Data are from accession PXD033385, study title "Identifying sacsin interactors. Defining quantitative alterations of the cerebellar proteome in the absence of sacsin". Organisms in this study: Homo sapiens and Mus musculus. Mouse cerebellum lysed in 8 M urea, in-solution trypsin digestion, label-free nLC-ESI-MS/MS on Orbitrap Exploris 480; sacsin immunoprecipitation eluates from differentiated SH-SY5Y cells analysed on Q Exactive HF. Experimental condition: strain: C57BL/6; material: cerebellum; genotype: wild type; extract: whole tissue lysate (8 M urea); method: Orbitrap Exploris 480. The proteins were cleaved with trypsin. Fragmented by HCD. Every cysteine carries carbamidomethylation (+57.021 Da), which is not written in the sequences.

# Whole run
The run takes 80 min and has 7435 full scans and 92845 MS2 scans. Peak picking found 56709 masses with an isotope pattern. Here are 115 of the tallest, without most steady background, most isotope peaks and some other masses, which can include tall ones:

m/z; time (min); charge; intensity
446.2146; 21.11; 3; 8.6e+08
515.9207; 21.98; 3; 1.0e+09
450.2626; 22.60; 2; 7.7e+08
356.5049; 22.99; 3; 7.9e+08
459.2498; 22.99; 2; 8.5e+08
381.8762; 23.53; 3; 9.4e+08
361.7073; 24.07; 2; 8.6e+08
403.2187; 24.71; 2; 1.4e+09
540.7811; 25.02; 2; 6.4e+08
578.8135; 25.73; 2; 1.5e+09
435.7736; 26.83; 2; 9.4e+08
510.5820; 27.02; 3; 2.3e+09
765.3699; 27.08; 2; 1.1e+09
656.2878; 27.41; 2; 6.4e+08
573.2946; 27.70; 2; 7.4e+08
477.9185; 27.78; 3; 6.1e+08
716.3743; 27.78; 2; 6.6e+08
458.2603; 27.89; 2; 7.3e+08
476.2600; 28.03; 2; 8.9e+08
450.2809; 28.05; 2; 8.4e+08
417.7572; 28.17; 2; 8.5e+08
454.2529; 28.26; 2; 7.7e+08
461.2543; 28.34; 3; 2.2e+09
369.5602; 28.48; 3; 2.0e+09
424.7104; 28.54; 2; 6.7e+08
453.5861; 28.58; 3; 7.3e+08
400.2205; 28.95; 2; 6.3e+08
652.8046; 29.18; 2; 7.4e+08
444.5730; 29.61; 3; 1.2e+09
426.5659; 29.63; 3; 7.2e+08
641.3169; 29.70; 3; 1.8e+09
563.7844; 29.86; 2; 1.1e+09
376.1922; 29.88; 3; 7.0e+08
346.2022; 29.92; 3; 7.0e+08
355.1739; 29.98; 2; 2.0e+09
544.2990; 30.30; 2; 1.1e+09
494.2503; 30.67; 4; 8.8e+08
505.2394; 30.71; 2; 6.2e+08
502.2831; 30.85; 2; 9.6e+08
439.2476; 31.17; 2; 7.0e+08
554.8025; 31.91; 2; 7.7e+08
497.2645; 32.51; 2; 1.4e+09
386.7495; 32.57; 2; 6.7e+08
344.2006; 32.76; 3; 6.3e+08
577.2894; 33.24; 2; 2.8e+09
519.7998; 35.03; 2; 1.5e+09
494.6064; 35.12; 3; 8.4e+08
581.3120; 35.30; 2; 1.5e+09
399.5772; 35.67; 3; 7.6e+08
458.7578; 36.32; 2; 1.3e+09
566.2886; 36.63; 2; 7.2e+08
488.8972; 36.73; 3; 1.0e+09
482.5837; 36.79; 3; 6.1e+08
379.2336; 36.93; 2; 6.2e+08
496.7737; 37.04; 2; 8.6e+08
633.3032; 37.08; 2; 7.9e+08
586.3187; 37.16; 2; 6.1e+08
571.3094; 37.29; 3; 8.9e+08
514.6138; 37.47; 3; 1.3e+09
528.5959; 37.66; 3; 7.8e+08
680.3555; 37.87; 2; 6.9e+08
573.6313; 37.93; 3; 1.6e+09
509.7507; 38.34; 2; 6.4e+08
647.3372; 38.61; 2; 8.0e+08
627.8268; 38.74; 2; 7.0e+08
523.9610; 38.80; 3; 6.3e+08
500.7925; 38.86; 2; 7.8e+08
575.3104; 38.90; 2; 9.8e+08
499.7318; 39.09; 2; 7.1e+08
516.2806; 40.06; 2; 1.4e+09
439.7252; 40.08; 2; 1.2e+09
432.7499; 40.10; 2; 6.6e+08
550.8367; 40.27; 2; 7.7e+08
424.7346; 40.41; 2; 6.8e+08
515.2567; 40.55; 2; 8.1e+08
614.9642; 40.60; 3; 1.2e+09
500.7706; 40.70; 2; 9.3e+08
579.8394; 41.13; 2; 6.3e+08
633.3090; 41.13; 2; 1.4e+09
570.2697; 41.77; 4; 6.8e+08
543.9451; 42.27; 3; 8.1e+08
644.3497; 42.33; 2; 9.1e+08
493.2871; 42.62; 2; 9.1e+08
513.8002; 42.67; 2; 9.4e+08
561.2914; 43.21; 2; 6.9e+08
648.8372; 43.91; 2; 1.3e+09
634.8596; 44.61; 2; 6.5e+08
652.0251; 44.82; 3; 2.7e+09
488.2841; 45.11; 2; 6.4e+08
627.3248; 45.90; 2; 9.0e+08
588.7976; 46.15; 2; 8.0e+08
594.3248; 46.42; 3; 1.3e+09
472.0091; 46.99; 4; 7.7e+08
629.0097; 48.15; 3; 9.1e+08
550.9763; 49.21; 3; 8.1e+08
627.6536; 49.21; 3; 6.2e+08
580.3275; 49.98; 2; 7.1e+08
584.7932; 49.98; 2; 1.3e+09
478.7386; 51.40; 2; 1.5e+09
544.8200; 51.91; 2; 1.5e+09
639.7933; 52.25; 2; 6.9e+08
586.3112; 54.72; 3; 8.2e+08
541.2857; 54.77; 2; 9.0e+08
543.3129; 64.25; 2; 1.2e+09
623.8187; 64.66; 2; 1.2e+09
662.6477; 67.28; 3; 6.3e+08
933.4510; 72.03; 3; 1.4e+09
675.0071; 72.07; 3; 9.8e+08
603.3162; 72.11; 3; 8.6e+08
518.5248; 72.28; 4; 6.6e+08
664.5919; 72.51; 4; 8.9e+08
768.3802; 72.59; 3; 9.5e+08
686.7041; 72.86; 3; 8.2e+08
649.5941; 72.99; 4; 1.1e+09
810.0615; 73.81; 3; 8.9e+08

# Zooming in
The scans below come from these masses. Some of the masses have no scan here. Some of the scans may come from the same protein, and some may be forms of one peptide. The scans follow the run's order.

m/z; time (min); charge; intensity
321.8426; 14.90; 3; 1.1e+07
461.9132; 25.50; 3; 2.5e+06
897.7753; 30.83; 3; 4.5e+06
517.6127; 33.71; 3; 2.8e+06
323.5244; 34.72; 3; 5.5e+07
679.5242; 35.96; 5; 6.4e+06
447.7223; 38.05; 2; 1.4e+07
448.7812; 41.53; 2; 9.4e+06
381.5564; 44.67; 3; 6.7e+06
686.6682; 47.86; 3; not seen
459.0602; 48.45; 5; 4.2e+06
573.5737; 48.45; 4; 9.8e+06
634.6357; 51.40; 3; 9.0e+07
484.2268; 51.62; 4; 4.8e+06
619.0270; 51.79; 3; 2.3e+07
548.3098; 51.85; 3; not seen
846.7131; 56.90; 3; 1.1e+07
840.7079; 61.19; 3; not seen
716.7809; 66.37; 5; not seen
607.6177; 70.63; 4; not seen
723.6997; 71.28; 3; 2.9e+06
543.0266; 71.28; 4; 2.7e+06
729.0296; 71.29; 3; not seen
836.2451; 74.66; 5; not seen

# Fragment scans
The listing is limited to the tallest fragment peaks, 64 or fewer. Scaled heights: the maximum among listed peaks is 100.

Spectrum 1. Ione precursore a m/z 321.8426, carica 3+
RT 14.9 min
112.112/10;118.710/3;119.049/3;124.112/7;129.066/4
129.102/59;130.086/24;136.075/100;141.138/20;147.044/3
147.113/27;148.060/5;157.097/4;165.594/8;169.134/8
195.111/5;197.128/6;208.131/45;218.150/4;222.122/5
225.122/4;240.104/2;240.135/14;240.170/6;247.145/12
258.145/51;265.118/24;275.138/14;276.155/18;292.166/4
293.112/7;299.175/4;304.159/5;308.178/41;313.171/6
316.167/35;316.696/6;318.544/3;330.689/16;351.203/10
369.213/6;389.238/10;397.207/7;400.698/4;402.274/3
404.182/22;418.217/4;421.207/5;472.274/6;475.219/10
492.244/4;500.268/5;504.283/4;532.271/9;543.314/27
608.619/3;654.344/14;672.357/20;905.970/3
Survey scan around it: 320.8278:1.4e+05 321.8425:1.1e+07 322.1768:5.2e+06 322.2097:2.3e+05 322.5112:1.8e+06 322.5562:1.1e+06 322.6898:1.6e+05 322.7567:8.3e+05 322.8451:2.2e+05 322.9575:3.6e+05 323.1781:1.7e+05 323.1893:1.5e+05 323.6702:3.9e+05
Best candidate: KYEAT(-h2o)LEK, probability 0.85
Protein: Albumin (Alb, P07724)
Ions assigned: {"147.113": "y1 +K", "276.155": "y2 +E", "389.238": "y3 +L", "472.274": "y4 +T(-h2o)", "543.314": "y5 +A", "672.357": "y6 +E", "418.217": "y7^2 +Y", "292.166": "b2 +KY", "421.207": "b3 +E", "492.244": "b4 +A", "129.102": "y1-H2O", "130.086": "y1-NH3", "258.145": "y2-H2O", "654.344": "y6-H2O", "275.138": "b2-NH3", "404.182": "b3-NH3", "475.219": "b4-NH3", "400.698": "b7-NH3^2", "316.167": "prec-NH3^3", "169.134": "internal T(-h2o)L-CO", "197.128": "internal T(-h2o)L", "265.118": "internal YE-CO", "293.112": "internal YE", "397.207": "internal EAT(-h2o)L", "136.075": "imm(Y)"}

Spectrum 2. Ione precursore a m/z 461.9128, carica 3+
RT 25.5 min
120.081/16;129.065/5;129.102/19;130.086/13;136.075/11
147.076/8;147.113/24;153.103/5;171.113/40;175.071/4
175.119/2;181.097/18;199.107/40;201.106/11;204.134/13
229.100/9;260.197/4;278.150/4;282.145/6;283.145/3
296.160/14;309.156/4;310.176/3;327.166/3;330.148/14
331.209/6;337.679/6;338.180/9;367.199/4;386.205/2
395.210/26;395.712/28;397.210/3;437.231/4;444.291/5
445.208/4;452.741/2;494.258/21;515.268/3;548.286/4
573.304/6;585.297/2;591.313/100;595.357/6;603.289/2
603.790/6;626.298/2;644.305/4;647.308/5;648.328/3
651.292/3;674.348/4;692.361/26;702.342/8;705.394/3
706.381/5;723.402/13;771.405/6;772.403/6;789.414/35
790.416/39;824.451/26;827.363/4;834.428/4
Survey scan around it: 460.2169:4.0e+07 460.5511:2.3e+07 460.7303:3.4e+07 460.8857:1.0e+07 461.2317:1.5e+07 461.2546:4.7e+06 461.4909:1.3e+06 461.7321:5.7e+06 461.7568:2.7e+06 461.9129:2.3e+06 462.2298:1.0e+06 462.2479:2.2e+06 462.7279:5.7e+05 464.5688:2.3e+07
Best candidate: no confident match
Part of the spectrum fits: MPTPPSYK (2+, m/z 460.73): y1 147.113, b2 229.100, y2 310.176, b3 330.148, y3 397.210, y4 494.258, y5 591.313, y6 692.361, y7 789.414

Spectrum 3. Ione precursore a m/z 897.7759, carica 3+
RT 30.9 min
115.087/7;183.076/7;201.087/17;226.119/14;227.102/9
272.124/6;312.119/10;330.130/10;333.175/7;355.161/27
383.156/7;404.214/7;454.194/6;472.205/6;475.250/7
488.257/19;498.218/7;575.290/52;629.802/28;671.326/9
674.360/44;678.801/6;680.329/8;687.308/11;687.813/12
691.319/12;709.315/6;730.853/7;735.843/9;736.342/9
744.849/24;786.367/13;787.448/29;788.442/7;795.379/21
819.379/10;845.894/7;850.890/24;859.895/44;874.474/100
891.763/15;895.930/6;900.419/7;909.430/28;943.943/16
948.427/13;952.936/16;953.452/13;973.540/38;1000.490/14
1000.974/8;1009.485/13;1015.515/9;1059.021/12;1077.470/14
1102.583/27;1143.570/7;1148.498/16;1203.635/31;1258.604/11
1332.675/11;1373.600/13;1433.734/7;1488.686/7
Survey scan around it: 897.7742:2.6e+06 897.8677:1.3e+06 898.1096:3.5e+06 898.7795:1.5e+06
Best candidate: KRQEVSGTEQDTETEVSLVSGQQR, probability 0.99
Protein: Ankyrin-1 (Ank1, Q02357)
Ions assigned: {"488.257": "y4", "575.290": "y5 +S", "674.360": "y6 +V", "787.448": "y7 +L", "874.474": "y8 +S", "973.540": "y9 +V", "1102.583": "y10 +E", "1203.635": "y11 +T", "1332.675": "y12 +E", "1433.734": "y13 +T", "1015.515": "b9", "1143.570": "b10 +Q", "1258.604": "b11 +D", "629.802": "b11^2", "680.329": "b12^2 +T", "1488.686": "b13 +E", "744.849": "b13^2", "795.379": "b14^2 +T", "859.895": "b15^2 +E", "909.430": "b16^2 +V", "952.936": "b17^2 +S", "1009.485": "b18^2 +L", "1059.021": "b19^2 +V", "671.326": "b12-H2O^2", "735.843": "b13-H2O^2", "736.342": "b13-NH3^2", "786.367": "b14-H2O^2", "850.890": "b15-H2O^2", "900.419": "b16-H2O^2", "943.943": "b17-H2O^2", "1000.490": "b18-H2O^2", "1000.974": "b18-NH3^2", "891.763": "prec-H2O^3"}

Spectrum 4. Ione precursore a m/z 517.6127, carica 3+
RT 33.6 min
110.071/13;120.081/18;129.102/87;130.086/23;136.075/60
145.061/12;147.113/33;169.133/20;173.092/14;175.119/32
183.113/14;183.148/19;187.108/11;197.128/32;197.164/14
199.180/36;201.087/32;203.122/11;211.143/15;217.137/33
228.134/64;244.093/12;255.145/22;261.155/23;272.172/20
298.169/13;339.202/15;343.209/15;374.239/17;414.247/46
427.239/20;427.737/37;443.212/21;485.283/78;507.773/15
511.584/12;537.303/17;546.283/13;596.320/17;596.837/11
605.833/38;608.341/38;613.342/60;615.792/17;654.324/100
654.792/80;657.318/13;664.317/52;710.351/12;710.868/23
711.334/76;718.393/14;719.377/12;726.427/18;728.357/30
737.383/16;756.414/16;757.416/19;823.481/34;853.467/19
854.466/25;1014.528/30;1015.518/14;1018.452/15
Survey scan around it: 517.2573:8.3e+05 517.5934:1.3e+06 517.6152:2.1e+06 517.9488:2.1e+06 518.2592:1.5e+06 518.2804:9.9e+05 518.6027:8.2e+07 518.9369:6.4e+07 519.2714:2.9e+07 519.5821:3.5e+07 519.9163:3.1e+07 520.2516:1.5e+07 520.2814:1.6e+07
Best candidate: VSVQNEAPLQAAAPR, probability 0.99
Protein: Cadherin-15 (Cdh15, P33146)
Ions assigned: {"175.119": "y1 +R", "272.172": "y2 +P", "343.209": "y3 +A", "414.247": "y4 +A", "485.283": "y5 +A", "613.342": "y6 +Q", "726.427": "y7 +L", "823.481": "y8 +P", "187.108": "b2 +VS", "657.318": "b6", "728.357": "b7 +A", "255.145": "y2-NH3", "596.320": "y6-NH3", "710.351": "b7-H2O", "711.334": "b7-NH3", "339.202": "internal PLQ"}

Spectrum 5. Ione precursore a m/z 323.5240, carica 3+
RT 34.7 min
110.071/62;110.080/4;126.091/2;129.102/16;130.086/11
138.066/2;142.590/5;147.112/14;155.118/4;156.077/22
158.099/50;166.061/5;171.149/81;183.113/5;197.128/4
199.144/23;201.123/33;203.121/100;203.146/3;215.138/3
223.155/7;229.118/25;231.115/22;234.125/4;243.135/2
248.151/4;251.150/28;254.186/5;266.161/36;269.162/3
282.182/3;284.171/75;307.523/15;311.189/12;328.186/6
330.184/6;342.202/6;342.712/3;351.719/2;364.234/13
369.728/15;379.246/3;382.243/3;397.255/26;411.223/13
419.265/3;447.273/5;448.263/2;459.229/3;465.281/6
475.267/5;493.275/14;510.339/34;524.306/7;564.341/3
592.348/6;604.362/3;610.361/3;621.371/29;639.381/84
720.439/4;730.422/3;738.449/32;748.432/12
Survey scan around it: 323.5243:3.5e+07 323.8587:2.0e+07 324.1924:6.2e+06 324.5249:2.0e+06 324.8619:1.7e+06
Best candidate: MVVELLHK, probability 0.99
Protein: Ankyrin-1 (Ank1, Q02357)
Ions assigned: {"147.112": "y1 +K", "284.171": "y2 +H", "142.590": "y2^2", "397.255": "y3 +L", "510.339": "y4 +L", "639.381": "y5 +E", "738.449": "y6 +V", "369.728": "y6^2", "419.265": "y7^2 +V", "231.115": "b2 +MV", "330.184": "b3 +V", "459.229": "b4 +E", "129.102": "y1-H2O", "130.086": "y1-NH3", "266.161": "y2-H2O", "379.246": "y3-H2O", "621.371": "y5-H2O", "311.189": "y5-H2O^2", "720.439": "y6-H2O", "203.121": "a2", "171.149": "internal VV-CO", "199.144": "internal VV", "201.123": "internal VE-CO", "215.138": "internal EL-CO", "223.155": "internal LH-CO", "229.118": "internal VE", "243.135": "internal EL", "251.150": "internal LH", "328.186": "internal VVE", "342.202": "internal VEL", "364.234": "internal LLH", "493.275": "internal ELLH", "110.071": "imm(H)"}

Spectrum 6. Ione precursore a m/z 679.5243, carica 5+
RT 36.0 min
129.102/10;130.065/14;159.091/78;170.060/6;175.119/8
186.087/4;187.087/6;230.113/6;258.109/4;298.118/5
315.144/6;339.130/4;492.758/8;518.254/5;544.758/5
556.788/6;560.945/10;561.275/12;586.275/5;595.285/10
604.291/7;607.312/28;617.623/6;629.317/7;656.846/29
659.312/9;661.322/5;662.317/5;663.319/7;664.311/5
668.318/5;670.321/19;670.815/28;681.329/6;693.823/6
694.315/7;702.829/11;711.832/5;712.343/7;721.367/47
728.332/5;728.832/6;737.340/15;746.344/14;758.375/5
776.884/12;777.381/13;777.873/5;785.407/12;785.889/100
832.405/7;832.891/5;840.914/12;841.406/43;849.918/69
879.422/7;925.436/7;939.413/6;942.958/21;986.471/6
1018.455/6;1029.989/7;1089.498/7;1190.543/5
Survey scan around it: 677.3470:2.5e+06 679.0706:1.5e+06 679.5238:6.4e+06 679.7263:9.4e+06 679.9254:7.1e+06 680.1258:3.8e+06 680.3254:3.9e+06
Best candidate: QGSTAVHPQEATQSSWQEEVTQGPHSFQRR, probability 0.99
Protein: Ankyrin-1 (Ank1, Q02357)
Ions assigned: {"175.119": "y1 +R", "492.758": "y8^2", "556.788": "y9^2 +Q", "607.312": "y10^2 +T", "656.846": "y11^2 +V", "721.367": "y12^2 +E", "785.889": "y13^2 +E", "849.918": "y14^2 +Q", "942.958": "y15^2 +W", "986.471": "y16^2 +S", "1029.989": "y17^2 +S", "186.087": "b2 +QG", "681.329": "b7", "604.291": "b12^2", "668.318": "b13^2 +Q", "711.832": "b14^2 +S", "776.884": "y13-H2O^2", "777.381": "y13-NH3^2", "840.914": "y14-H2O^2", "841.406": "y14-NH3^2", "663.319": "b7-H2O", "664.311": "b7-NH3", "1018.455": "b10-NH3", "1089.498": "b11-NH3", "544.758": "b11-H2O^2", "1190.543": "b12-NH3", "595.285": "b12-H2O^2", "659.312": "b13-H2O^2", "702.829": "b14-H2O^2", "746.344": "b15-H2O^2", "230.113": "internal TQ", "258.109": "internal QE", "315.144": "internal WQ", "159.091": "imm(W)"}

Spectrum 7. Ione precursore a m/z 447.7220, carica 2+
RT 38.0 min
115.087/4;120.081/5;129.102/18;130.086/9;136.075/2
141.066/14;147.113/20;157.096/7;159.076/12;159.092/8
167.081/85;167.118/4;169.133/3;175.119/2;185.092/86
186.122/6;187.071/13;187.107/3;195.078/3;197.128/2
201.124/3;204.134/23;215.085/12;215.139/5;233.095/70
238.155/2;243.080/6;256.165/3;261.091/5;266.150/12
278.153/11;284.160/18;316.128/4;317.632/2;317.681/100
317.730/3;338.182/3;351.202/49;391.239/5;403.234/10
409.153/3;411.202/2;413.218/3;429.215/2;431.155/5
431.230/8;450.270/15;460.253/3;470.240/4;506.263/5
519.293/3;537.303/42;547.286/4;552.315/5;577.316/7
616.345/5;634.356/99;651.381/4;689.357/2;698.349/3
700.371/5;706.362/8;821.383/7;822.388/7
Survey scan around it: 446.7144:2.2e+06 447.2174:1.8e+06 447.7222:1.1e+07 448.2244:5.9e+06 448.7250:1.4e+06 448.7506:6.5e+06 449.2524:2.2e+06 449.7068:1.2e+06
Best candidate: EMPSVFGK, probability 0.99
Protein: EH domain-containing protein 3 (Ehd3, Q9QXY6) (or a close relative)
Ions assigned: {"147.113": "y1 +K", "204.134": "y2 +G", "351.202": "y3 +F", "450.270": "y4 +V", "537.303": "y5 +S", "634.356": "y6 +P", "317.681": "y6^2", "261.091": "b2 +EM", "129.102": "y1-H2O", "130.086": "y1-NH3", "186.122": "y2-H2O", "187.107": "y2-NH3", "519.293": "y5-H2O", "616.345": "y6-H2O", "243.080": "b2-H2O", "233.095": "a2", "157.096": "internal PS-CO", "167.081": "internal PS-H2O", "185.092": "internal PS", "266.150": "internal PSV-H2O", "284.160": "internal PSV", "431.230": "internal PSVF", "120.081": "imm(F)"}
Likely interfering peptide: ADEWLMK (2+, m/z 446.71): b2 187.071, y2 278.153, y3 391.239, y4 577.316, y5 706.362, y6 821.383

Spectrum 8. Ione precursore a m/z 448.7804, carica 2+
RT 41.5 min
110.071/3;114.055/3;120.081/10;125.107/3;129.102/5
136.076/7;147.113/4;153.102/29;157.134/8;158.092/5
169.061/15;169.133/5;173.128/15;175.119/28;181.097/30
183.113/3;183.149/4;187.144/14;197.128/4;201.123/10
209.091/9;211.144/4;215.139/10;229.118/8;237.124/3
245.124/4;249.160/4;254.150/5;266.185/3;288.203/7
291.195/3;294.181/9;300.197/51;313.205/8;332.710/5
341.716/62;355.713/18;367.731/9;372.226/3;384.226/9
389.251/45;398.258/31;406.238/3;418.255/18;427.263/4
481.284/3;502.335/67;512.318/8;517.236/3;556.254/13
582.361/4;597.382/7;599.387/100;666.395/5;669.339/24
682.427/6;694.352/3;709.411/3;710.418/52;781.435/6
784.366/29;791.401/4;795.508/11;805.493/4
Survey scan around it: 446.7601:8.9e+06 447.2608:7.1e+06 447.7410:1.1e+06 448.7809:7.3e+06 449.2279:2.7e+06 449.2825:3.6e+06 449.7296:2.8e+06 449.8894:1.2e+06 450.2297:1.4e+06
Best candidate: TLT(-h2o)PLTLR, probability 0.90
Protein: Ankyrin-1 (Ank1, Q02357)
Ions assigned: {"175.119": "y1 +R", "288.203": "y2 +L", "389.251": "y3 +T", "502.335": "y4 +L", "599.387": "y5 +P", "300.197": "y5^2", "682.427": "y6 +T(-h2o)", "341.716": "y6^2", "795.508": "y7 +L", "398.258": "y7^2", "215.139": "b2 +TL", "158.092": "y1-NH3", "372.226": "y3-NH3", "582.361": "y5-NH3", "291.195": "y5-H2O^2", "332.710": "y6-H2O^2", "197.128": "b2-H2O", "187.144": "a2", "153.102": "internal T(-h2o)P-CO", "181.097": "internal T(-h2o)P", "183.149": "internal PL-CO", "211.144": "internal PL", "294.181": "internal LT(-h2o)P"}

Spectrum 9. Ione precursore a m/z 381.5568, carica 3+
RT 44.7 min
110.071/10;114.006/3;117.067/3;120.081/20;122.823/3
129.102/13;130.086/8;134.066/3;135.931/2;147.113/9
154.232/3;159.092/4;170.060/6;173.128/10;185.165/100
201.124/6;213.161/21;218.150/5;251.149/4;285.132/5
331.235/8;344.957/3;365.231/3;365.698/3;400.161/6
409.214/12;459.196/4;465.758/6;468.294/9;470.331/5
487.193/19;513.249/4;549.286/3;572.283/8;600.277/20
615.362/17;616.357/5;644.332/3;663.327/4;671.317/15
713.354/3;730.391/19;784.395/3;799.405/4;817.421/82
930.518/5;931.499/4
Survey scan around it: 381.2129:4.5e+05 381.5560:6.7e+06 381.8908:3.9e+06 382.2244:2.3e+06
Best candidate: IVISDFHLAK, probability 0.99
Protein: CaM kinase-like vesicle-associated protein (Camkv, Q3UHL1)
Ions assigned: {"147.113": "y1 +K", "218.150": "y2 +A", "331.235": "y3 +L", "468.294": "y4 +H", "615.362": "y5 +F", "730.391": "y6 +D", "365.698": "y6^2", "817.421": "y7 +S", "409.214": "y7^2", "465.758": "y8^2 +I", "213.161": "b2 +IV", "129.102": "y1-H2O", "130.086": "y1-NH3", "201.124": "y2-NH3", "799.405": "y7-H2O", "185.165": "a2", "251.149": "internal HL", "400.161": "internal DFH", "487.193": "internal SDFH", "513.249": "internal DFHL", "110.071": "imm(H)", "120.081": "imm(F)"}

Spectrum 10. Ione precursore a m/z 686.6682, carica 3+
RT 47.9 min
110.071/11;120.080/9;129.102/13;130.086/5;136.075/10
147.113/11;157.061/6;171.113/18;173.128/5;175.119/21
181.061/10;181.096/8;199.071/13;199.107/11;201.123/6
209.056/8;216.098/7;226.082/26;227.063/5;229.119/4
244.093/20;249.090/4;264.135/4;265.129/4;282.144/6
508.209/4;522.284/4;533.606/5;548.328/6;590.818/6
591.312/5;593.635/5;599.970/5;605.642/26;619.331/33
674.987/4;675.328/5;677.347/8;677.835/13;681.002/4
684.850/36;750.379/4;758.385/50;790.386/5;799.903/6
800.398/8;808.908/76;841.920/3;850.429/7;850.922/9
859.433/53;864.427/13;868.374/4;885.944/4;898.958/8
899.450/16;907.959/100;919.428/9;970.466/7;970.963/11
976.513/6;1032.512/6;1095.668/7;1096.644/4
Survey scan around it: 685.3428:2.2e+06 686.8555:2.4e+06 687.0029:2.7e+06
Best candidate: ENPTTFMGHYLHEVARR, probability 0.99
Protein: Albumin (Alb, P07724)
Ions assigned: {"175.119": "y1 +R", "590.818": "y9^2", "619.331": "y10^2 +G", "684.850": "y11^2 +M", "758.385": "y12^2 +F", "808.908": "y13^2 +T", "859.433": "y14^2 +T", "907.959": "y15^2 +P", "605.642": "y15^3", "244.093": "b2 +EN", "799.903": "y13-H2O^2", "800.398": "y13-NH3^2", "850.429": "y14-H2O^2", "850.922": "y14-NH3^2", "898.958": "y15-H2O^2", "899.450": "y15-NH3^2", "226.082": "b2-H2O", "216.098": "a2", "171.113": "internal VA", "181.096": "internal PT-H2O", "199.107": "internal PT", "201.123": "internal EV-CO", "229.119": "internal EV", "110.071": "imm(H)", "120.080": "imm(F)", "136.075": "imm(Y)"}

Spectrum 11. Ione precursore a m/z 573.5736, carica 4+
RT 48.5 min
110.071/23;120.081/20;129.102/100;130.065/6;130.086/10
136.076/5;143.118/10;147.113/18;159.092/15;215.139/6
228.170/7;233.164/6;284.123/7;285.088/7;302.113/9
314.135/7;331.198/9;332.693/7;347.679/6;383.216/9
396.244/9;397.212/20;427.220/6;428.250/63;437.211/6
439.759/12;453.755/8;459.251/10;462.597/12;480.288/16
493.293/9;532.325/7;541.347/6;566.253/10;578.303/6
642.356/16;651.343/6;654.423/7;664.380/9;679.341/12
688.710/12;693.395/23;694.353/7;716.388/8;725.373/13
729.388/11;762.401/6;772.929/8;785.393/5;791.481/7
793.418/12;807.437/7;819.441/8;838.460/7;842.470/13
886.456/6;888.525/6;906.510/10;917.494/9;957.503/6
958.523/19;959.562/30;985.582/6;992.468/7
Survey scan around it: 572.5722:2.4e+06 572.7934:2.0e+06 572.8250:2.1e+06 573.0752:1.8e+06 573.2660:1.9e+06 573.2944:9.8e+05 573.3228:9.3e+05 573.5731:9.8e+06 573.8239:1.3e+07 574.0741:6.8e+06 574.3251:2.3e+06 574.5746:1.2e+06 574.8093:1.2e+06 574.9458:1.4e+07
Best candidate: VKLEGHELPSELPAHLLPPSK, probability 0.99
Protein: EH domain-containing protein 3 (Ehd3, Q9QXY6)
Ions assigned: {"147.113": "y1 +K", "331.198": "y3 +PS", "428.250": "y4 +P", "654.423": "y6 +LL", "791.481": "y7 +H", "396.244": "y7^2", "959.562": "y9 +PA", "480.288": "y9^2", "693.395": "y13^2", "462.597": "y13^3", "688.710": "y19^3", "228.170": "b2 +VK", "664.380": "b6", "332.693": "b6^2", "793.418": "b7 +E", "397.212": "b7^2", "906.510": "b8 +L", "453.755": "b8^2", "819.441": "b15^2", "129.102": "y1-H2O", "130.086": "y1-NH3", "314.135": "internal PSE", "427.220": "internal ELPS", "532.325": "internal PAHLL", "110.071": "imm(H)"}

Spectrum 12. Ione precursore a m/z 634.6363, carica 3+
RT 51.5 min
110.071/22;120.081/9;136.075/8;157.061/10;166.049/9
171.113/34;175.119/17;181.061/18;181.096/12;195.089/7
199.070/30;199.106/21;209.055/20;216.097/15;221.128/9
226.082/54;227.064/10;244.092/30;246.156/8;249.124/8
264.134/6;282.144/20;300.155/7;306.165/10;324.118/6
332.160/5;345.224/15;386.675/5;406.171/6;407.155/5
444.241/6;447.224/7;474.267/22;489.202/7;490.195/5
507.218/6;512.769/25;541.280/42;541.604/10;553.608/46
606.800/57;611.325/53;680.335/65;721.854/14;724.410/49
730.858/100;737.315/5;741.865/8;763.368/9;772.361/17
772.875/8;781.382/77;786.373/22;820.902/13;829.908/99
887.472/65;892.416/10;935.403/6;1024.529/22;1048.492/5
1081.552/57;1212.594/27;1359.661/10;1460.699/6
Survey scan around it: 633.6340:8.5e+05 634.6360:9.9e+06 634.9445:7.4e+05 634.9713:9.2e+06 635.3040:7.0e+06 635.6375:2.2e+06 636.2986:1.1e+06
Relative to scan 10, the neutral mass is about 156.10 Da lighter. Recurring here: that scan's b2 and y1. Shifted by that mass, divided by the ion's charge: that scan's y9^2 to 512.769 (y8^2 here), y10^2 to 541.280 (y9^2 here), y11^2 to 606.800 (y10^2 here), y12^2 to 680.335 (y11^2 here), y13^2 to 730.858 (y12^2 here).
Best candidate: ENPTTFMGHYLHEVAR, probability 0.99
Protein: Albumin (Alb, P07724)
Ions assigned: {"175.119": "y1 +R", "246.156": "y2 +A", "345.224": "y3 +V", "474.267": "y4 +E", "611.325": "y5 +H", "306.165": "y5^2", "724.410": "y6 +L", "887.472": "y7 +Y", "444.241": "y7^2", "1024.529": "y8 +H", "512.769": "y8^2", "1081.552": "y9 +G", "541.280": "y9^2", "1212.594": "y10 +M", "606.800": "y10^2", "1359.661": "y11 +F", "680.335": "y11^2", "1460.699": "y12 +T", "730.858": "y12^2", "781.382": "y13^2 +T", "829.908": "y14^2 +P", "553.608": "y14^3", "244.092": "b2 +EN", "721.854": "y12-H2O^2", "772.875": "y13-NH3^2", "820.902": "y14-H2O^2", "226.082": "b2-H2O", "227.064": "b2-NH3", "324.118": "b3-NH3", "216.097": "a2", "171.113": "internal VA", "181.096": "internal PT-H2O", "195.089": "internal GH", "199.106": "internal PT", "221.128": "internal TF-CO", "249.124": "internal TF", "282.144": "internal PTT-H2O", "300.155": "internal PTT", "447.224": "internal PTTF", "110.071": "imm(H)", "120.081": "imm(F)", "136.075": "imm(Y)"}

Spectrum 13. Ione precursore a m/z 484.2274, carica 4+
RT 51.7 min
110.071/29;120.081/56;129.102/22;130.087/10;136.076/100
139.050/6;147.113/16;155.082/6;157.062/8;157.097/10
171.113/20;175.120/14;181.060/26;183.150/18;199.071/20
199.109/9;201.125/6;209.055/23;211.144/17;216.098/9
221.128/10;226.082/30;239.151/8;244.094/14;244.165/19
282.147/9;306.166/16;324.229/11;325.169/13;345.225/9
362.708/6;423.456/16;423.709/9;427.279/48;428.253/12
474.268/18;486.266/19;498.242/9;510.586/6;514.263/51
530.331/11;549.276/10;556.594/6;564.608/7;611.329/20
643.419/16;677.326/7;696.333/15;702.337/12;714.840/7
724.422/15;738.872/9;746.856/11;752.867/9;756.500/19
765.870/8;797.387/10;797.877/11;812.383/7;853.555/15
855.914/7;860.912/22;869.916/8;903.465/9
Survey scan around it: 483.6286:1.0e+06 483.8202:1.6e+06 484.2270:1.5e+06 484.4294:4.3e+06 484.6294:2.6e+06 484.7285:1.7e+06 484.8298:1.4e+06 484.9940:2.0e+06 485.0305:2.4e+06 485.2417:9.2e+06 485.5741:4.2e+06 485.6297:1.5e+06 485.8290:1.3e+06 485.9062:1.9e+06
Compared with scan 12, the neutral mass is about 31.99 Da heavier. Shared peaks include that scan's b2, y1, y3, y4, y5, y5^2 and y6. Moved by the same mass, divided by the ion's charge: that scan's y11^2 to 696.333, y12^2 to 746.856, y13^2 to 797.387.
Best candidate: ENPTTFM(ox)GH(ox)YLHEVAR, probability 0.65
Protein: Albumin (Alb, P07724), if the peptide is right
Ions assigned: {"175.120": "y1 +R", "345.225": "y3 +VA", "474.268": "y4 +E", "611.329": "y5 +H", "306.166": "y5^2", "724.422": "y6 +L", "362.708": "y6^2", "549.276": "y9^2 +GH(ox)Y", "696.333": "y11^2 +FM(ox)", "746.856": "y12^2 +T", "498.242": "y12^3", "797.387": "y13^2 +T", "423.456": "y14^4 +P", "244.094": "b2 +EN", "226.082": "b2-H2O", "216.098": "a2", "110.071": "imm(H)", "120.081": "imm(F)", "136.076": "imm(Y)", "423.709": "y14^4 13C"}

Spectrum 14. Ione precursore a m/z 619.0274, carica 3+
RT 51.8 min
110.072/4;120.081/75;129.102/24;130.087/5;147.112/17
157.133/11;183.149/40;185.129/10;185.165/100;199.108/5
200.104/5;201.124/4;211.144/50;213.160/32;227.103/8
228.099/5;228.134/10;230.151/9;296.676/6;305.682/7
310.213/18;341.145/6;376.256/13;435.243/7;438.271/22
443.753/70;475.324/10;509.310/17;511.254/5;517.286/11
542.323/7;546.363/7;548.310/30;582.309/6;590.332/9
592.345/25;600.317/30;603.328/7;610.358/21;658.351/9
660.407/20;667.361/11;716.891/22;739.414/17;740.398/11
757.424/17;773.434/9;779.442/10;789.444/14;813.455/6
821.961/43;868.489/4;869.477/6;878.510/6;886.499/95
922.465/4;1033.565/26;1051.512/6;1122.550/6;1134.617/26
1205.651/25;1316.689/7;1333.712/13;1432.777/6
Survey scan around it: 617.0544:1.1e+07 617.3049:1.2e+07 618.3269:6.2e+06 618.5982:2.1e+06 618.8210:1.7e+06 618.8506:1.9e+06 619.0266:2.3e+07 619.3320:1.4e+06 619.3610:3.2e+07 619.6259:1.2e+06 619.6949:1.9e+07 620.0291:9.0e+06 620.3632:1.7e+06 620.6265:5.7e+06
Best candidate: LVPLVQATFPENAVTKK, probability 0.99
Protein: Ankyrin-1 (Ank1, Q02357)
Ions assigned: {"147.112": "y1 +K", "376.256": "y3 +TK", "475.324": "y4 +V", "546.363": "y5 +A", "660.407": "y6 +N", "789.444": "y7 +E", "886.499": "y8 +P", "443.753": "y8^2", "1033.565": "y9 +F", "517.286": "y9^2", "1134.617": "y10 +T", "1205.651": "y11 +A", "603.328": "y11^2", "1333.712": "y12 +Q", "667.361": "y12^2", "1432.777": "y13 +V", "716.891": "y13^2", "773.434": "y14^2 +L", "821.961": "y15^2 +P", "548.310": "y15^3", "213.160": "b2 +LV", "310.213": "b3 +P", "129.102": "y1-H2O", "130.087": "y1-NH3", "868.489": "y8-H2O", "869.477": "y8-NH3", "435.243": "y8-NH3^2", "1316.689": "y12-NH3", "658.351": "y12-H2O^2", "813.455": "y15-NH3^2", "185.165": "a2", "183.149": "internal PL-CO", "199.108": "internal PE-CO", "200.104": "internal QA", "201.124": "internal VT", "211.144": "internal PL", "227.103": "internal PE", "228.134": "internal VQ", "230.151": "internal TK", "341.145": "internal PEN", "438.271": "internal PLVQ", "509.310": "internal PLVQA", "511.254": "internal PENAV", "610.358": "internal PLVQAT", "120.081": "imm(F)"}

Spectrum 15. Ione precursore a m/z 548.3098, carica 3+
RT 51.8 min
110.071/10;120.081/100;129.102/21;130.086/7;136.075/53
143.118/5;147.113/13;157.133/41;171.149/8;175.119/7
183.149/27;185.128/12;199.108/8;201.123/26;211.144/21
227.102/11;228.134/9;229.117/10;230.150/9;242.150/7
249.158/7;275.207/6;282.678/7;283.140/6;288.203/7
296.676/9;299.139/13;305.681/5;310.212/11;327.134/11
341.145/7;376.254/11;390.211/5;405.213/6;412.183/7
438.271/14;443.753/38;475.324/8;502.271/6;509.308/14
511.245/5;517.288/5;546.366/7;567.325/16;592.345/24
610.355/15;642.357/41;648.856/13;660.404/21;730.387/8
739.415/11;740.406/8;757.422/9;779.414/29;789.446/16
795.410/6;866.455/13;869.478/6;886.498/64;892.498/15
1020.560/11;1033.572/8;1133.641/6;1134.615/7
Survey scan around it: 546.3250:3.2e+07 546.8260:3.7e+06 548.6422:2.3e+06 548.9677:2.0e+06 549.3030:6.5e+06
Against scan 14, this peptide measures about 212.15 Da lighter. The peaks in common include that scan's y5, y6, y7, y8, y8^2, y9, y9^2 and y10.
Best candidate: PLVQATFPENAVTKK, probability 0.99
Protein: Ankyrin-1 (Ank1, Q02357)
Ions assigned: {"147.113": "y1 +K", "275.207": "y2 +K", "376.254": "y3 +T", "475.324": "y4 +V", "546.366": "y5 +A", "660.404": "y6 +N", "789.446": "y7 +E", "886.498": "y8 +P", "443.753": "y8^2", "1033.572": "y9 +F", "517.288": "y9^2", "1134.615": "y10 +T", "211.144": "b2 +PL", "310.212": "b3 +V", "438.271": "b4 +Q", "509.308": "b5 +A", "610.355": "b6 +T", "757.422": "b7 +F", "129.102": "y1-H2O", "130.086": "y1-NH3", "869.478": "y8-NH3", "592.345": "b6-H2O", "739.415": "b7-H2O", "183.149": "a2", "199.108": "internal PE-CO", "201.123": "internal VT", "227.102": "internal PE", "228.134": "internal VQ", "230.150": "internal TK", "341.145": "internal PEN", "412.183": "internal PENA", "120.081": "imm(F)"}

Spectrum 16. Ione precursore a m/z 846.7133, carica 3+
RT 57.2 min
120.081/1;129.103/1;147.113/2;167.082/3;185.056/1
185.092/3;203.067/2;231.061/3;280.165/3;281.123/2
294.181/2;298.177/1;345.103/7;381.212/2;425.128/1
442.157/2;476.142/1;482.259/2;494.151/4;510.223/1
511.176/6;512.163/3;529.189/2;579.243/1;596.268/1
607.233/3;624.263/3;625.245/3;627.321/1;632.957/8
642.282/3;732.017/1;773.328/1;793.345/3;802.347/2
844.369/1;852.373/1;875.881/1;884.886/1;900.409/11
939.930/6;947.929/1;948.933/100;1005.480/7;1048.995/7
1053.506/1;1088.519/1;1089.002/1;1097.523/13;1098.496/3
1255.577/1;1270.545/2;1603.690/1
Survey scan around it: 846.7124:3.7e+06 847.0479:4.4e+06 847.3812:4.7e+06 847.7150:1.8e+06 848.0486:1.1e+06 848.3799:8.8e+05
Best candidate: DDNPSLPPFERPEAEAMCTSFK, probability 0.99
Protein: Albumin (Alb, P07724)
Ions assigned: {"147.113": "y1 +K", "294.181": "y2 +F", "381.212": "y3 +S", "482.259": "y4 +T", "773.328": "y6 +MC", "844.369": "y7 +A", "1270.545": "y11", "900.409": "y15^2", "1005.480": "y17^2 +LP", "1048.995": "y18^2 +S", "1097.523": "y19^2 +P", "732.017": "y19^3", "231.061": "b2 +DD", "345.103": "b3 +N", "442.157": "b4 +P", "529.189": "b5 +S", "642.282": "b6 +L", "948.933": "b17^2", "129.103": "y1-H2O", "1088.519": "y19-H2O^2", "1089.002": "y19-NH3^2", "425.128": "b4-NH3", "511.176": "b5-H2O", "512.163": "b5-NH3", "624.263": "b6-H2O", "625.245": "b6-NH3", "939.930": "b17-H2O^2", "203.067": "a2", "167.082": "internal PS-H2O", "185.092": "internal PS", "280.165": "internal PSL-H2O", "298.177": "internal PSL", "627.321": "internal PPFER", "120.081": "imm(F)"}

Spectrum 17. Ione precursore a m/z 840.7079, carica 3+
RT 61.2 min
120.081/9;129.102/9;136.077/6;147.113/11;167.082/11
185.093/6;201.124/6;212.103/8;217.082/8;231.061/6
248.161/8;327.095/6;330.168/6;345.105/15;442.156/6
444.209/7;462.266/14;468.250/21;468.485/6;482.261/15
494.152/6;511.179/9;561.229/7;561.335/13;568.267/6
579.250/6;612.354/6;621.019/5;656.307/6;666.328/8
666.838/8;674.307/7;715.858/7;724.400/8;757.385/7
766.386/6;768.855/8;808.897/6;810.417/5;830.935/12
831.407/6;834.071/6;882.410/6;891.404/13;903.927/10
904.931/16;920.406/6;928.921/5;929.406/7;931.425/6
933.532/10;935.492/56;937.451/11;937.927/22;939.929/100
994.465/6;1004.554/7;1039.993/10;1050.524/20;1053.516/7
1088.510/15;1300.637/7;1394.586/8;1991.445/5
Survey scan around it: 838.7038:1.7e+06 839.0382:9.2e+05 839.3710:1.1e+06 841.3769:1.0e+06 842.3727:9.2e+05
Best candidate: DDNPSLPPFE(-h2o)RPEAEAMCTSFK, probability 0.10; else DDNPSLPPFERPE(-h2o)AEAMCTSFK, probability 0.10; else DDNPSLPPFERPEAE(-h2o)AMCTSFK, probability 0.10
Positional isomers that this scan does not fully resolve.
Protein: Albumin (Alb, P07724), if the peptide is right
Ions assigned under the best match: {"147.113": "y1 +K", "482.261": "y4 +TSF", "891.404": "y15^2", "1039.993": "y18^2 +SLP", "1088.510": "y19^2 +P", "231.061": "b2 +DD", "345.105": "b3 +N", "442.156": "b4 +P", "674.307": "b12^2", "939.929": "b17^2", "129.102": "y1-H2O", "882.410": "y15-H2O^2", "931.425": "y16-NH3^2", "327.095": "b3-H2O", "511.179": "b5-H2O", "120.081": "imm(F)"}

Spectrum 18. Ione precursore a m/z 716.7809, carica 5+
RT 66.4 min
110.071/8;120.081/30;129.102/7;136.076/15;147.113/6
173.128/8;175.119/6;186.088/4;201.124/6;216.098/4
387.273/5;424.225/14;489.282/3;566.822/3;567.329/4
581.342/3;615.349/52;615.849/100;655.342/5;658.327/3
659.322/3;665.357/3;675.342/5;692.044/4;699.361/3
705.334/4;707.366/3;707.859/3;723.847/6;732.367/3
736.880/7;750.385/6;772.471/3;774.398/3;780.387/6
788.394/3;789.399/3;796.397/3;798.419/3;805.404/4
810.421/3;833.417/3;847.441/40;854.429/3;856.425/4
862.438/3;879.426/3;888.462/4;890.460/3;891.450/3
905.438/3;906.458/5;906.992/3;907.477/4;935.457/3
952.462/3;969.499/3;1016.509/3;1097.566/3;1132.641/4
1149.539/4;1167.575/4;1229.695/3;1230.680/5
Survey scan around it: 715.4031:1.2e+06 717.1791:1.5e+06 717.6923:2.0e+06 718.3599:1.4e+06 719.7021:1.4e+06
Best candidate: KGNTALHIAALAGQDEVVRELVNYGANVNAQSQK as its M+1 isotope, probability 0.55
Protein: Ankyrin-1 (Ank1, Q02357), if the peptide is right
Ions assigned: {"147.113": "y1 +K", "675.342": "y6", "774.398": "y7 +V", "888.462": "y8 +N", "1016.509": "y10 +GA", "489.282": "b10^2", "581.342": "b12^2 +LA", "692.044": "b20^3", "129.102": "y1-H2O", "658.327": "y6-NH3", "567.329": "b6-H2O", "665.357": "b14-NH3^2", "110.071": "imm(H)", "136.076": "imm(Y)"}

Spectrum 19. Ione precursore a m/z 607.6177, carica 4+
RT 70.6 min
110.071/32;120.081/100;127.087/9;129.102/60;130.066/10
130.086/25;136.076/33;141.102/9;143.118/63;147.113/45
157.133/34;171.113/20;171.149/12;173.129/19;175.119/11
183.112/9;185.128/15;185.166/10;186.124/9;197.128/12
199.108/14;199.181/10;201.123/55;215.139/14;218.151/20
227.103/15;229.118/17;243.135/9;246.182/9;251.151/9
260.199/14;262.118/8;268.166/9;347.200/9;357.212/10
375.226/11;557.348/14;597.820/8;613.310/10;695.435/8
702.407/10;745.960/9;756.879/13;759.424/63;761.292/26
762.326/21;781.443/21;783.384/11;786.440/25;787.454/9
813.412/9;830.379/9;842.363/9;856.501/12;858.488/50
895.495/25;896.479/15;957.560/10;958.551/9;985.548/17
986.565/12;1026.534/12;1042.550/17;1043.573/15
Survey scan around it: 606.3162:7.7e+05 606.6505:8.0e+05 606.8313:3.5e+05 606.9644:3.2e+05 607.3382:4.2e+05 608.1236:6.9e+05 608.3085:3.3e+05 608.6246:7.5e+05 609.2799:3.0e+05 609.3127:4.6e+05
Best candidate: not identified
Part of the spectrum fits: MSINAEDVVVGDLVEVK (3+, m/z 606.32): y1 147.113, y2 246.182, y3 375.226, y6 702.407, y7 759.424, y8 858.488, y9 957.560

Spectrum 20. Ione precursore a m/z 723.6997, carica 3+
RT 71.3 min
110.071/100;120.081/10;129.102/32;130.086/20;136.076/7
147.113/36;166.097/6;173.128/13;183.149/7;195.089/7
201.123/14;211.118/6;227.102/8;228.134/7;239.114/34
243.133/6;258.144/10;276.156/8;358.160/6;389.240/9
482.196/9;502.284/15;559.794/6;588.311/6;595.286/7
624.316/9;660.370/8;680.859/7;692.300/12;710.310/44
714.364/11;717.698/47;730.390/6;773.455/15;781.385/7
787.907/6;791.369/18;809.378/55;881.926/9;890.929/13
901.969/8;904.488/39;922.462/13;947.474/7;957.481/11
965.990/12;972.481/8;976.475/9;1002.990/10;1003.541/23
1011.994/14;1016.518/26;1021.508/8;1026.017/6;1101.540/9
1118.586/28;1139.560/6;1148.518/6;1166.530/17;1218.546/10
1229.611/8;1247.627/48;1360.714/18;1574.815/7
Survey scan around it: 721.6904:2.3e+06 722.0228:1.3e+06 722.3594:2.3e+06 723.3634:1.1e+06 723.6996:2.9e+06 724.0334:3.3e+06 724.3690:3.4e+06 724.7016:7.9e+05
Best candidate: HTQDIDVIEDVMLRDLEK, probability 0.99
Protein: Endonuclease domain-containing 1 protein (Endod1, Q8C522)
Ions assigned: {"147.113": "y1 +K", "276.156": "y2 +E", "389.240": "y3 +L", "660.370": "y5 +RD", "773.455": "y6 +L", "904.488": "y7 +M", "502.284": "y8^2 +V", "1118.586": "y9 +D", "559.794": "y9^2", "1247.627": "y10 +E", "624.316": "y10^2", "1360.714": "y11 +I", "680.859": "y11^2", "730.390": "y12^2 +V", "1574.815": "y13 +D", "787.907": "y13^2", "901.969": "y15^2 +DI", "965.990": "y16^2 +Q", "1016.518": "y17^2 +T", "239.114": "b2 +HT", "482.196": "b4 +QD", "595.286": "b5 +I", "710.310": "b6 +D", "809.378": "b7 +V", "922.462": "b8 +I", "1166.530": "b10 +ED", "890.929": "b15^2", "947.474": "b16^2 +L", "1011.994": "b17^2 +E", "129.102": "y1-H2O", "130.086": "y1-NH3", "258.144": "y2-H2O", "1229.611": "y10-H2O", "957.481": "y16-NH3^2", "692.300": "b6-H2O", "791.369": "b7-H2O", "1148.518": "b10-H2O", "881.926": "b15-H2O^2", "1002.990": "b17-H2O^2", "211.118": "a2", "781.385": "a7", "717.698": "prec-H2O^3", "243.133": "internal IE", "358.160": "internal IED", "110.071": "imm(H)"}

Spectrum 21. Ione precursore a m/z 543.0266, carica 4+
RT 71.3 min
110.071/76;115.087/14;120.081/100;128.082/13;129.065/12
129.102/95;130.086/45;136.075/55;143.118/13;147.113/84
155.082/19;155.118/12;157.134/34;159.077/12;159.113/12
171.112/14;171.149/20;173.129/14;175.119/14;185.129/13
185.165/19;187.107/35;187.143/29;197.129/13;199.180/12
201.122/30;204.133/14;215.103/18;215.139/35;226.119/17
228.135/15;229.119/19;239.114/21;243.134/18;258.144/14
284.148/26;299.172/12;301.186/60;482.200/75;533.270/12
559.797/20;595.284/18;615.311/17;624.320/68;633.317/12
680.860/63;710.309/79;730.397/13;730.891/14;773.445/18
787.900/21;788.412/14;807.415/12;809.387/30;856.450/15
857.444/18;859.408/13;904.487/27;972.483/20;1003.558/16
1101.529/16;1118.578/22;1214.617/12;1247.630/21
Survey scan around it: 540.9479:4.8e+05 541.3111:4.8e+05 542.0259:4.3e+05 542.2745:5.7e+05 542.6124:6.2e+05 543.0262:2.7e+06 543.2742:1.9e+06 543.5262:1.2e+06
The same neutral mass as scan 20, at another charge and at about the same time. Recurring here: that scan's y7, y9, y9^2, y10, y10^2, y11^2, y12^2 and y13^2.
Best candidate: HTQDIDVIEDVMLRDLEK, probability 0.99
Protein: Endonuclease domain-containing 1 protein (Endod1, Q8C522)
Ions assigned: {"147.113": "y1 +K", "773.445": "y6", "904.487": "y7 +M", "1003.558": "y8 +V", "1118.578": "y9 +D", "559.797": "y9^2", "1247.630": "y10 +E", "624.320": "y10^2", "680.860": "y11^2 +I", "730.397": "y12^2 +V", "787.900": "y13^2 +D", "239.114": "b2 +HT", "482.200": "b4 +QD", "595.284": "b5 +I", "710.309": "b6 +D", "809.387": "b7 +V", "129.102": "y1-H2O", "130.086": "y1-NH3", "258.144": "y2-H2O", "615.311": "y10-H2O^2", "187.107": "internal DV-CO", "201.122": "internal DI-CO", "215.103": "internal DV", "215.139": "internal IE-CO", "229.119": "internal DI", "243.134": "internal IE", "110.071": "imm(H)"}

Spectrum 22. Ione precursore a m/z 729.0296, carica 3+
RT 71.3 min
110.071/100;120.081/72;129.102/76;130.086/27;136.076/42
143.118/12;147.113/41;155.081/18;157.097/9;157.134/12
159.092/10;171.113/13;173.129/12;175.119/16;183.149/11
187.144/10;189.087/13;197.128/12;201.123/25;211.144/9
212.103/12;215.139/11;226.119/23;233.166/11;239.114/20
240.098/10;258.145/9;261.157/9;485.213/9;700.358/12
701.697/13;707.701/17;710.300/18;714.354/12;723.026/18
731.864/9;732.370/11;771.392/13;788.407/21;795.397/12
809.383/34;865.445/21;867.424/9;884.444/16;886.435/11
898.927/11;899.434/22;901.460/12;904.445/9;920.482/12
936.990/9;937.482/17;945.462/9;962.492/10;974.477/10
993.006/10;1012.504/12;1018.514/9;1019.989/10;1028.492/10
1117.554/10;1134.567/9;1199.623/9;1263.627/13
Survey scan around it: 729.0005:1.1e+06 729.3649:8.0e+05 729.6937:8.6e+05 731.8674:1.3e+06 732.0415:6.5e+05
Against scan 21, this peptide measures about 15.99 Da heavier. Recurring here: that scan's b2, b6, b7 and y1. Shifted by that mass: scan 21's y7 to 920.482, y9 to 1134.567, y10 to 1263.627.
Best candidate: HTQDIDVIEDVM(ox)LRDLEK, probability 0.90
Protein: Endonuclease domain-containing 1 protein (Endod1, Q8C522)
Ions assigned: {"147.113": "y1 +K", "920.482": "y7", "1134.567": "y9 +DV", "1263.627": "y10 +E", "239.114": "b2 +HT", "710.300": "b6", "809.383": "b7 +V", "898.927": "b15^2", "1019.989": "b17^2 +LE", "129.102": "y1-H2O", "130.086": "y1-NH3", "258.145": "y2-H2O", "1117.554": "y9-NH3", "1199.623": "y10-CH4SO", "901.460": "y15-NH3^2", "904.445": "b8-H2O", "707.701": "prec-CH4SO^3", "723.026": "prec-H2O^3", "110.071": "imm(H)", "899.434": "b15^2 13C"}

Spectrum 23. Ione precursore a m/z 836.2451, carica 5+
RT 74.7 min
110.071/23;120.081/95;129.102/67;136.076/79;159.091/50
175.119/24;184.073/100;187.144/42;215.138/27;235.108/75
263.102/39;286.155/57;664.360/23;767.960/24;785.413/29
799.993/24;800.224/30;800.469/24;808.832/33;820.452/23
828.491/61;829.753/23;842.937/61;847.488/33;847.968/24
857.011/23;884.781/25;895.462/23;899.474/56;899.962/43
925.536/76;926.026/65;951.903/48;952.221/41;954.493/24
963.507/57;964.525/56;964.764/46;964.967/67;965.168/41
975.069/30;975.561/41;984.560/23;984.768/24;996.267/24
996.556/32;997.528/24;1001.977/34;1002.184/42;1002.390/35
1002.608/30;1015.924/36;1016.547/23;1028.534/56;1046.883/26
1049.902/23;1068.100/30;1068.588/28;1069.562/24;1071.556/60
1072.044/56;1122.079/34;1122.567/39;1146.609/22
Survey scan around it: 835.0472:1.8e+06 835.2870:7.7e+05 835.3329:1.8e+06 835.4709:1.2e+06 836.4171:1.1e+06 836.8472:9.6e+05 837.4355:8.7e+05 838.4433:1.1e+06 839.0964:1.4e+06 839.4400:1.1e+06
Best candidate: VWVPM(ox)KPYYTQVYQEIWVGVGLMSLIVYKIRSADK as its M+1 isotope, probability 0.40; else VWVPMKP(ox)YYTQVYQEIWVGVGLMSLIVYKIRSADK as its M+1 isotope, probability 0.05; else VWVP(ox)MKPYYTQVYQEIWVGVGLMSLIVYKIRSADK as its M+1 isotope, probability 0.05
Positional isomers that this scan does not fully resolve.
Protein: ATP synthase F(0) complex subunit j, mitochondrial (Atp5mj, P56379), if the peptide is right
Ions assigned under the best match: {"847.488": "y15^2", "925.536": "y17^2 +GV", "975.069": "y18^2 +V", "1068.100": "y19^2 +W", "286.155": "b2 +VW", "964.967": "b15^2", "129.102": "y1-H2O", "800.469": "y7-NH3", "136.076": "imm(Y)", "159.091": "imm(W)"}

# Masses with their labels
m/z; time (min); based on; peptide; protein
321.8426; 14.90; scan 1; KYEAT(-h2o)LEK; Alb
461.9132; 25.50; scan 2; not assigned; -
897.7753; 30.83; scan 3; KRQEVSGTEQDTETEVSLVSGQQR; Ank1
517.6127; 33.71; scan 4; VSVQNEAPLQAAAPR; Cdh15
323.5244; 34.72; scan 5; MVVELLHK; Ank1
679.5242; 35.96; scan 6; QGSTAVHPQEATQSSWQEEVTQGPHSFQRR; Ank1
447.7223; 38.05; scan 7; EMPSVFGK; Ehd3 (or a close relative)
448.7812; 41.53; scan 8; TLT(-h2o)PLTLR; Ank1
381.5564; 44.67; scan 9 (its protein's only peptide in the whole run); IVISDFHLAK; Camkv (rests on one peptide)
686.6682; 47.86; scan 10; ENPTTFMGHYLHEVARR; Alb
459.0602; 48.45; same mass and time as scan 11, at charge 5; VKLEGHELPSELPAHLLPPSK; Ehd3
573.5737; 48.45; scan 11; VKLEGHELPSELPAHLLPPSK; Ehd3
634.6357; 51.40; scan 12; ENPTTFMGHYLHEVAR; Alb
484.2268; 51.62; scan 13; ENPTTFM(ox)GH(ox)YLHEVAR (uncertain); Alb, if the peptide is right
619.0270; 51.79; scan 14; LVPLVQATFPENAVTKK; Ank1
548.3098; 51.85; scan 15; PLVQATFPENAVTKK; Ank1
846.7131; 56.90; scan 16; DDNPSLPPFERPEAEAMCTSFK; Alb
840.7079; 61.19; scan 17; DDNPSLPPFE(-h2o)RPEAEAMCTSFK (only a guess); Alb, if the peptide is right
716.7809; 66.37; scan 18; KGNTALHIAALAGQDEVVRELVNYGANVNAQSQK as its M+1 isotope (uncertain); Ank1, if the peptide is right
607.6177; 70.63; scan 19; not assigned; -
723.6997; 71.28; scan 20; HTQDIDVIEDVMLRDLEK; Endod1
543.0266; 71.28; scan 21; HTQDIDVIEDVMLRDLEK; Endod1
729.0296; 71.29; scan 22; HTQDIDVIEDVM(ox)LRDLEK; Endod1
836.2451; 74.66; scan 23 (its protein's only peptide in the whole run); VWVPM(ox)KPYYTQVYQEIWVGVGLMSLIVYKIRSADK as its M+1 isotope (only a guess); Atp5mj, if the peptide is right (rests on one peptide)

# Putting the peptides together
- Scans 1, 10, 12 and 16: 4 peptides of Albumin (Alb, P07724). These scans cover residues 131-169 and 376-383 of its 608 residues. Scans 13 and 17 may belong here too.
- Scans 3, 5, 6, 8, 14 and 15: 6 peptides of Ankyrin-1 (Ank1, Q02357). These scans cover residues 56-63, 1083-1099, 1374-1381, 1644-1667 and 1695-1724 of its 1862 residues. Scan 18 may belong here too.
- Scans 7 and 11: 2 peptides of EH domain-containing protein 3 (Ehd3, Q9QXY6). These scans cover residues 317-324 and 510-530 of its 535 residues. 1 of the peptides could also come from a close relative.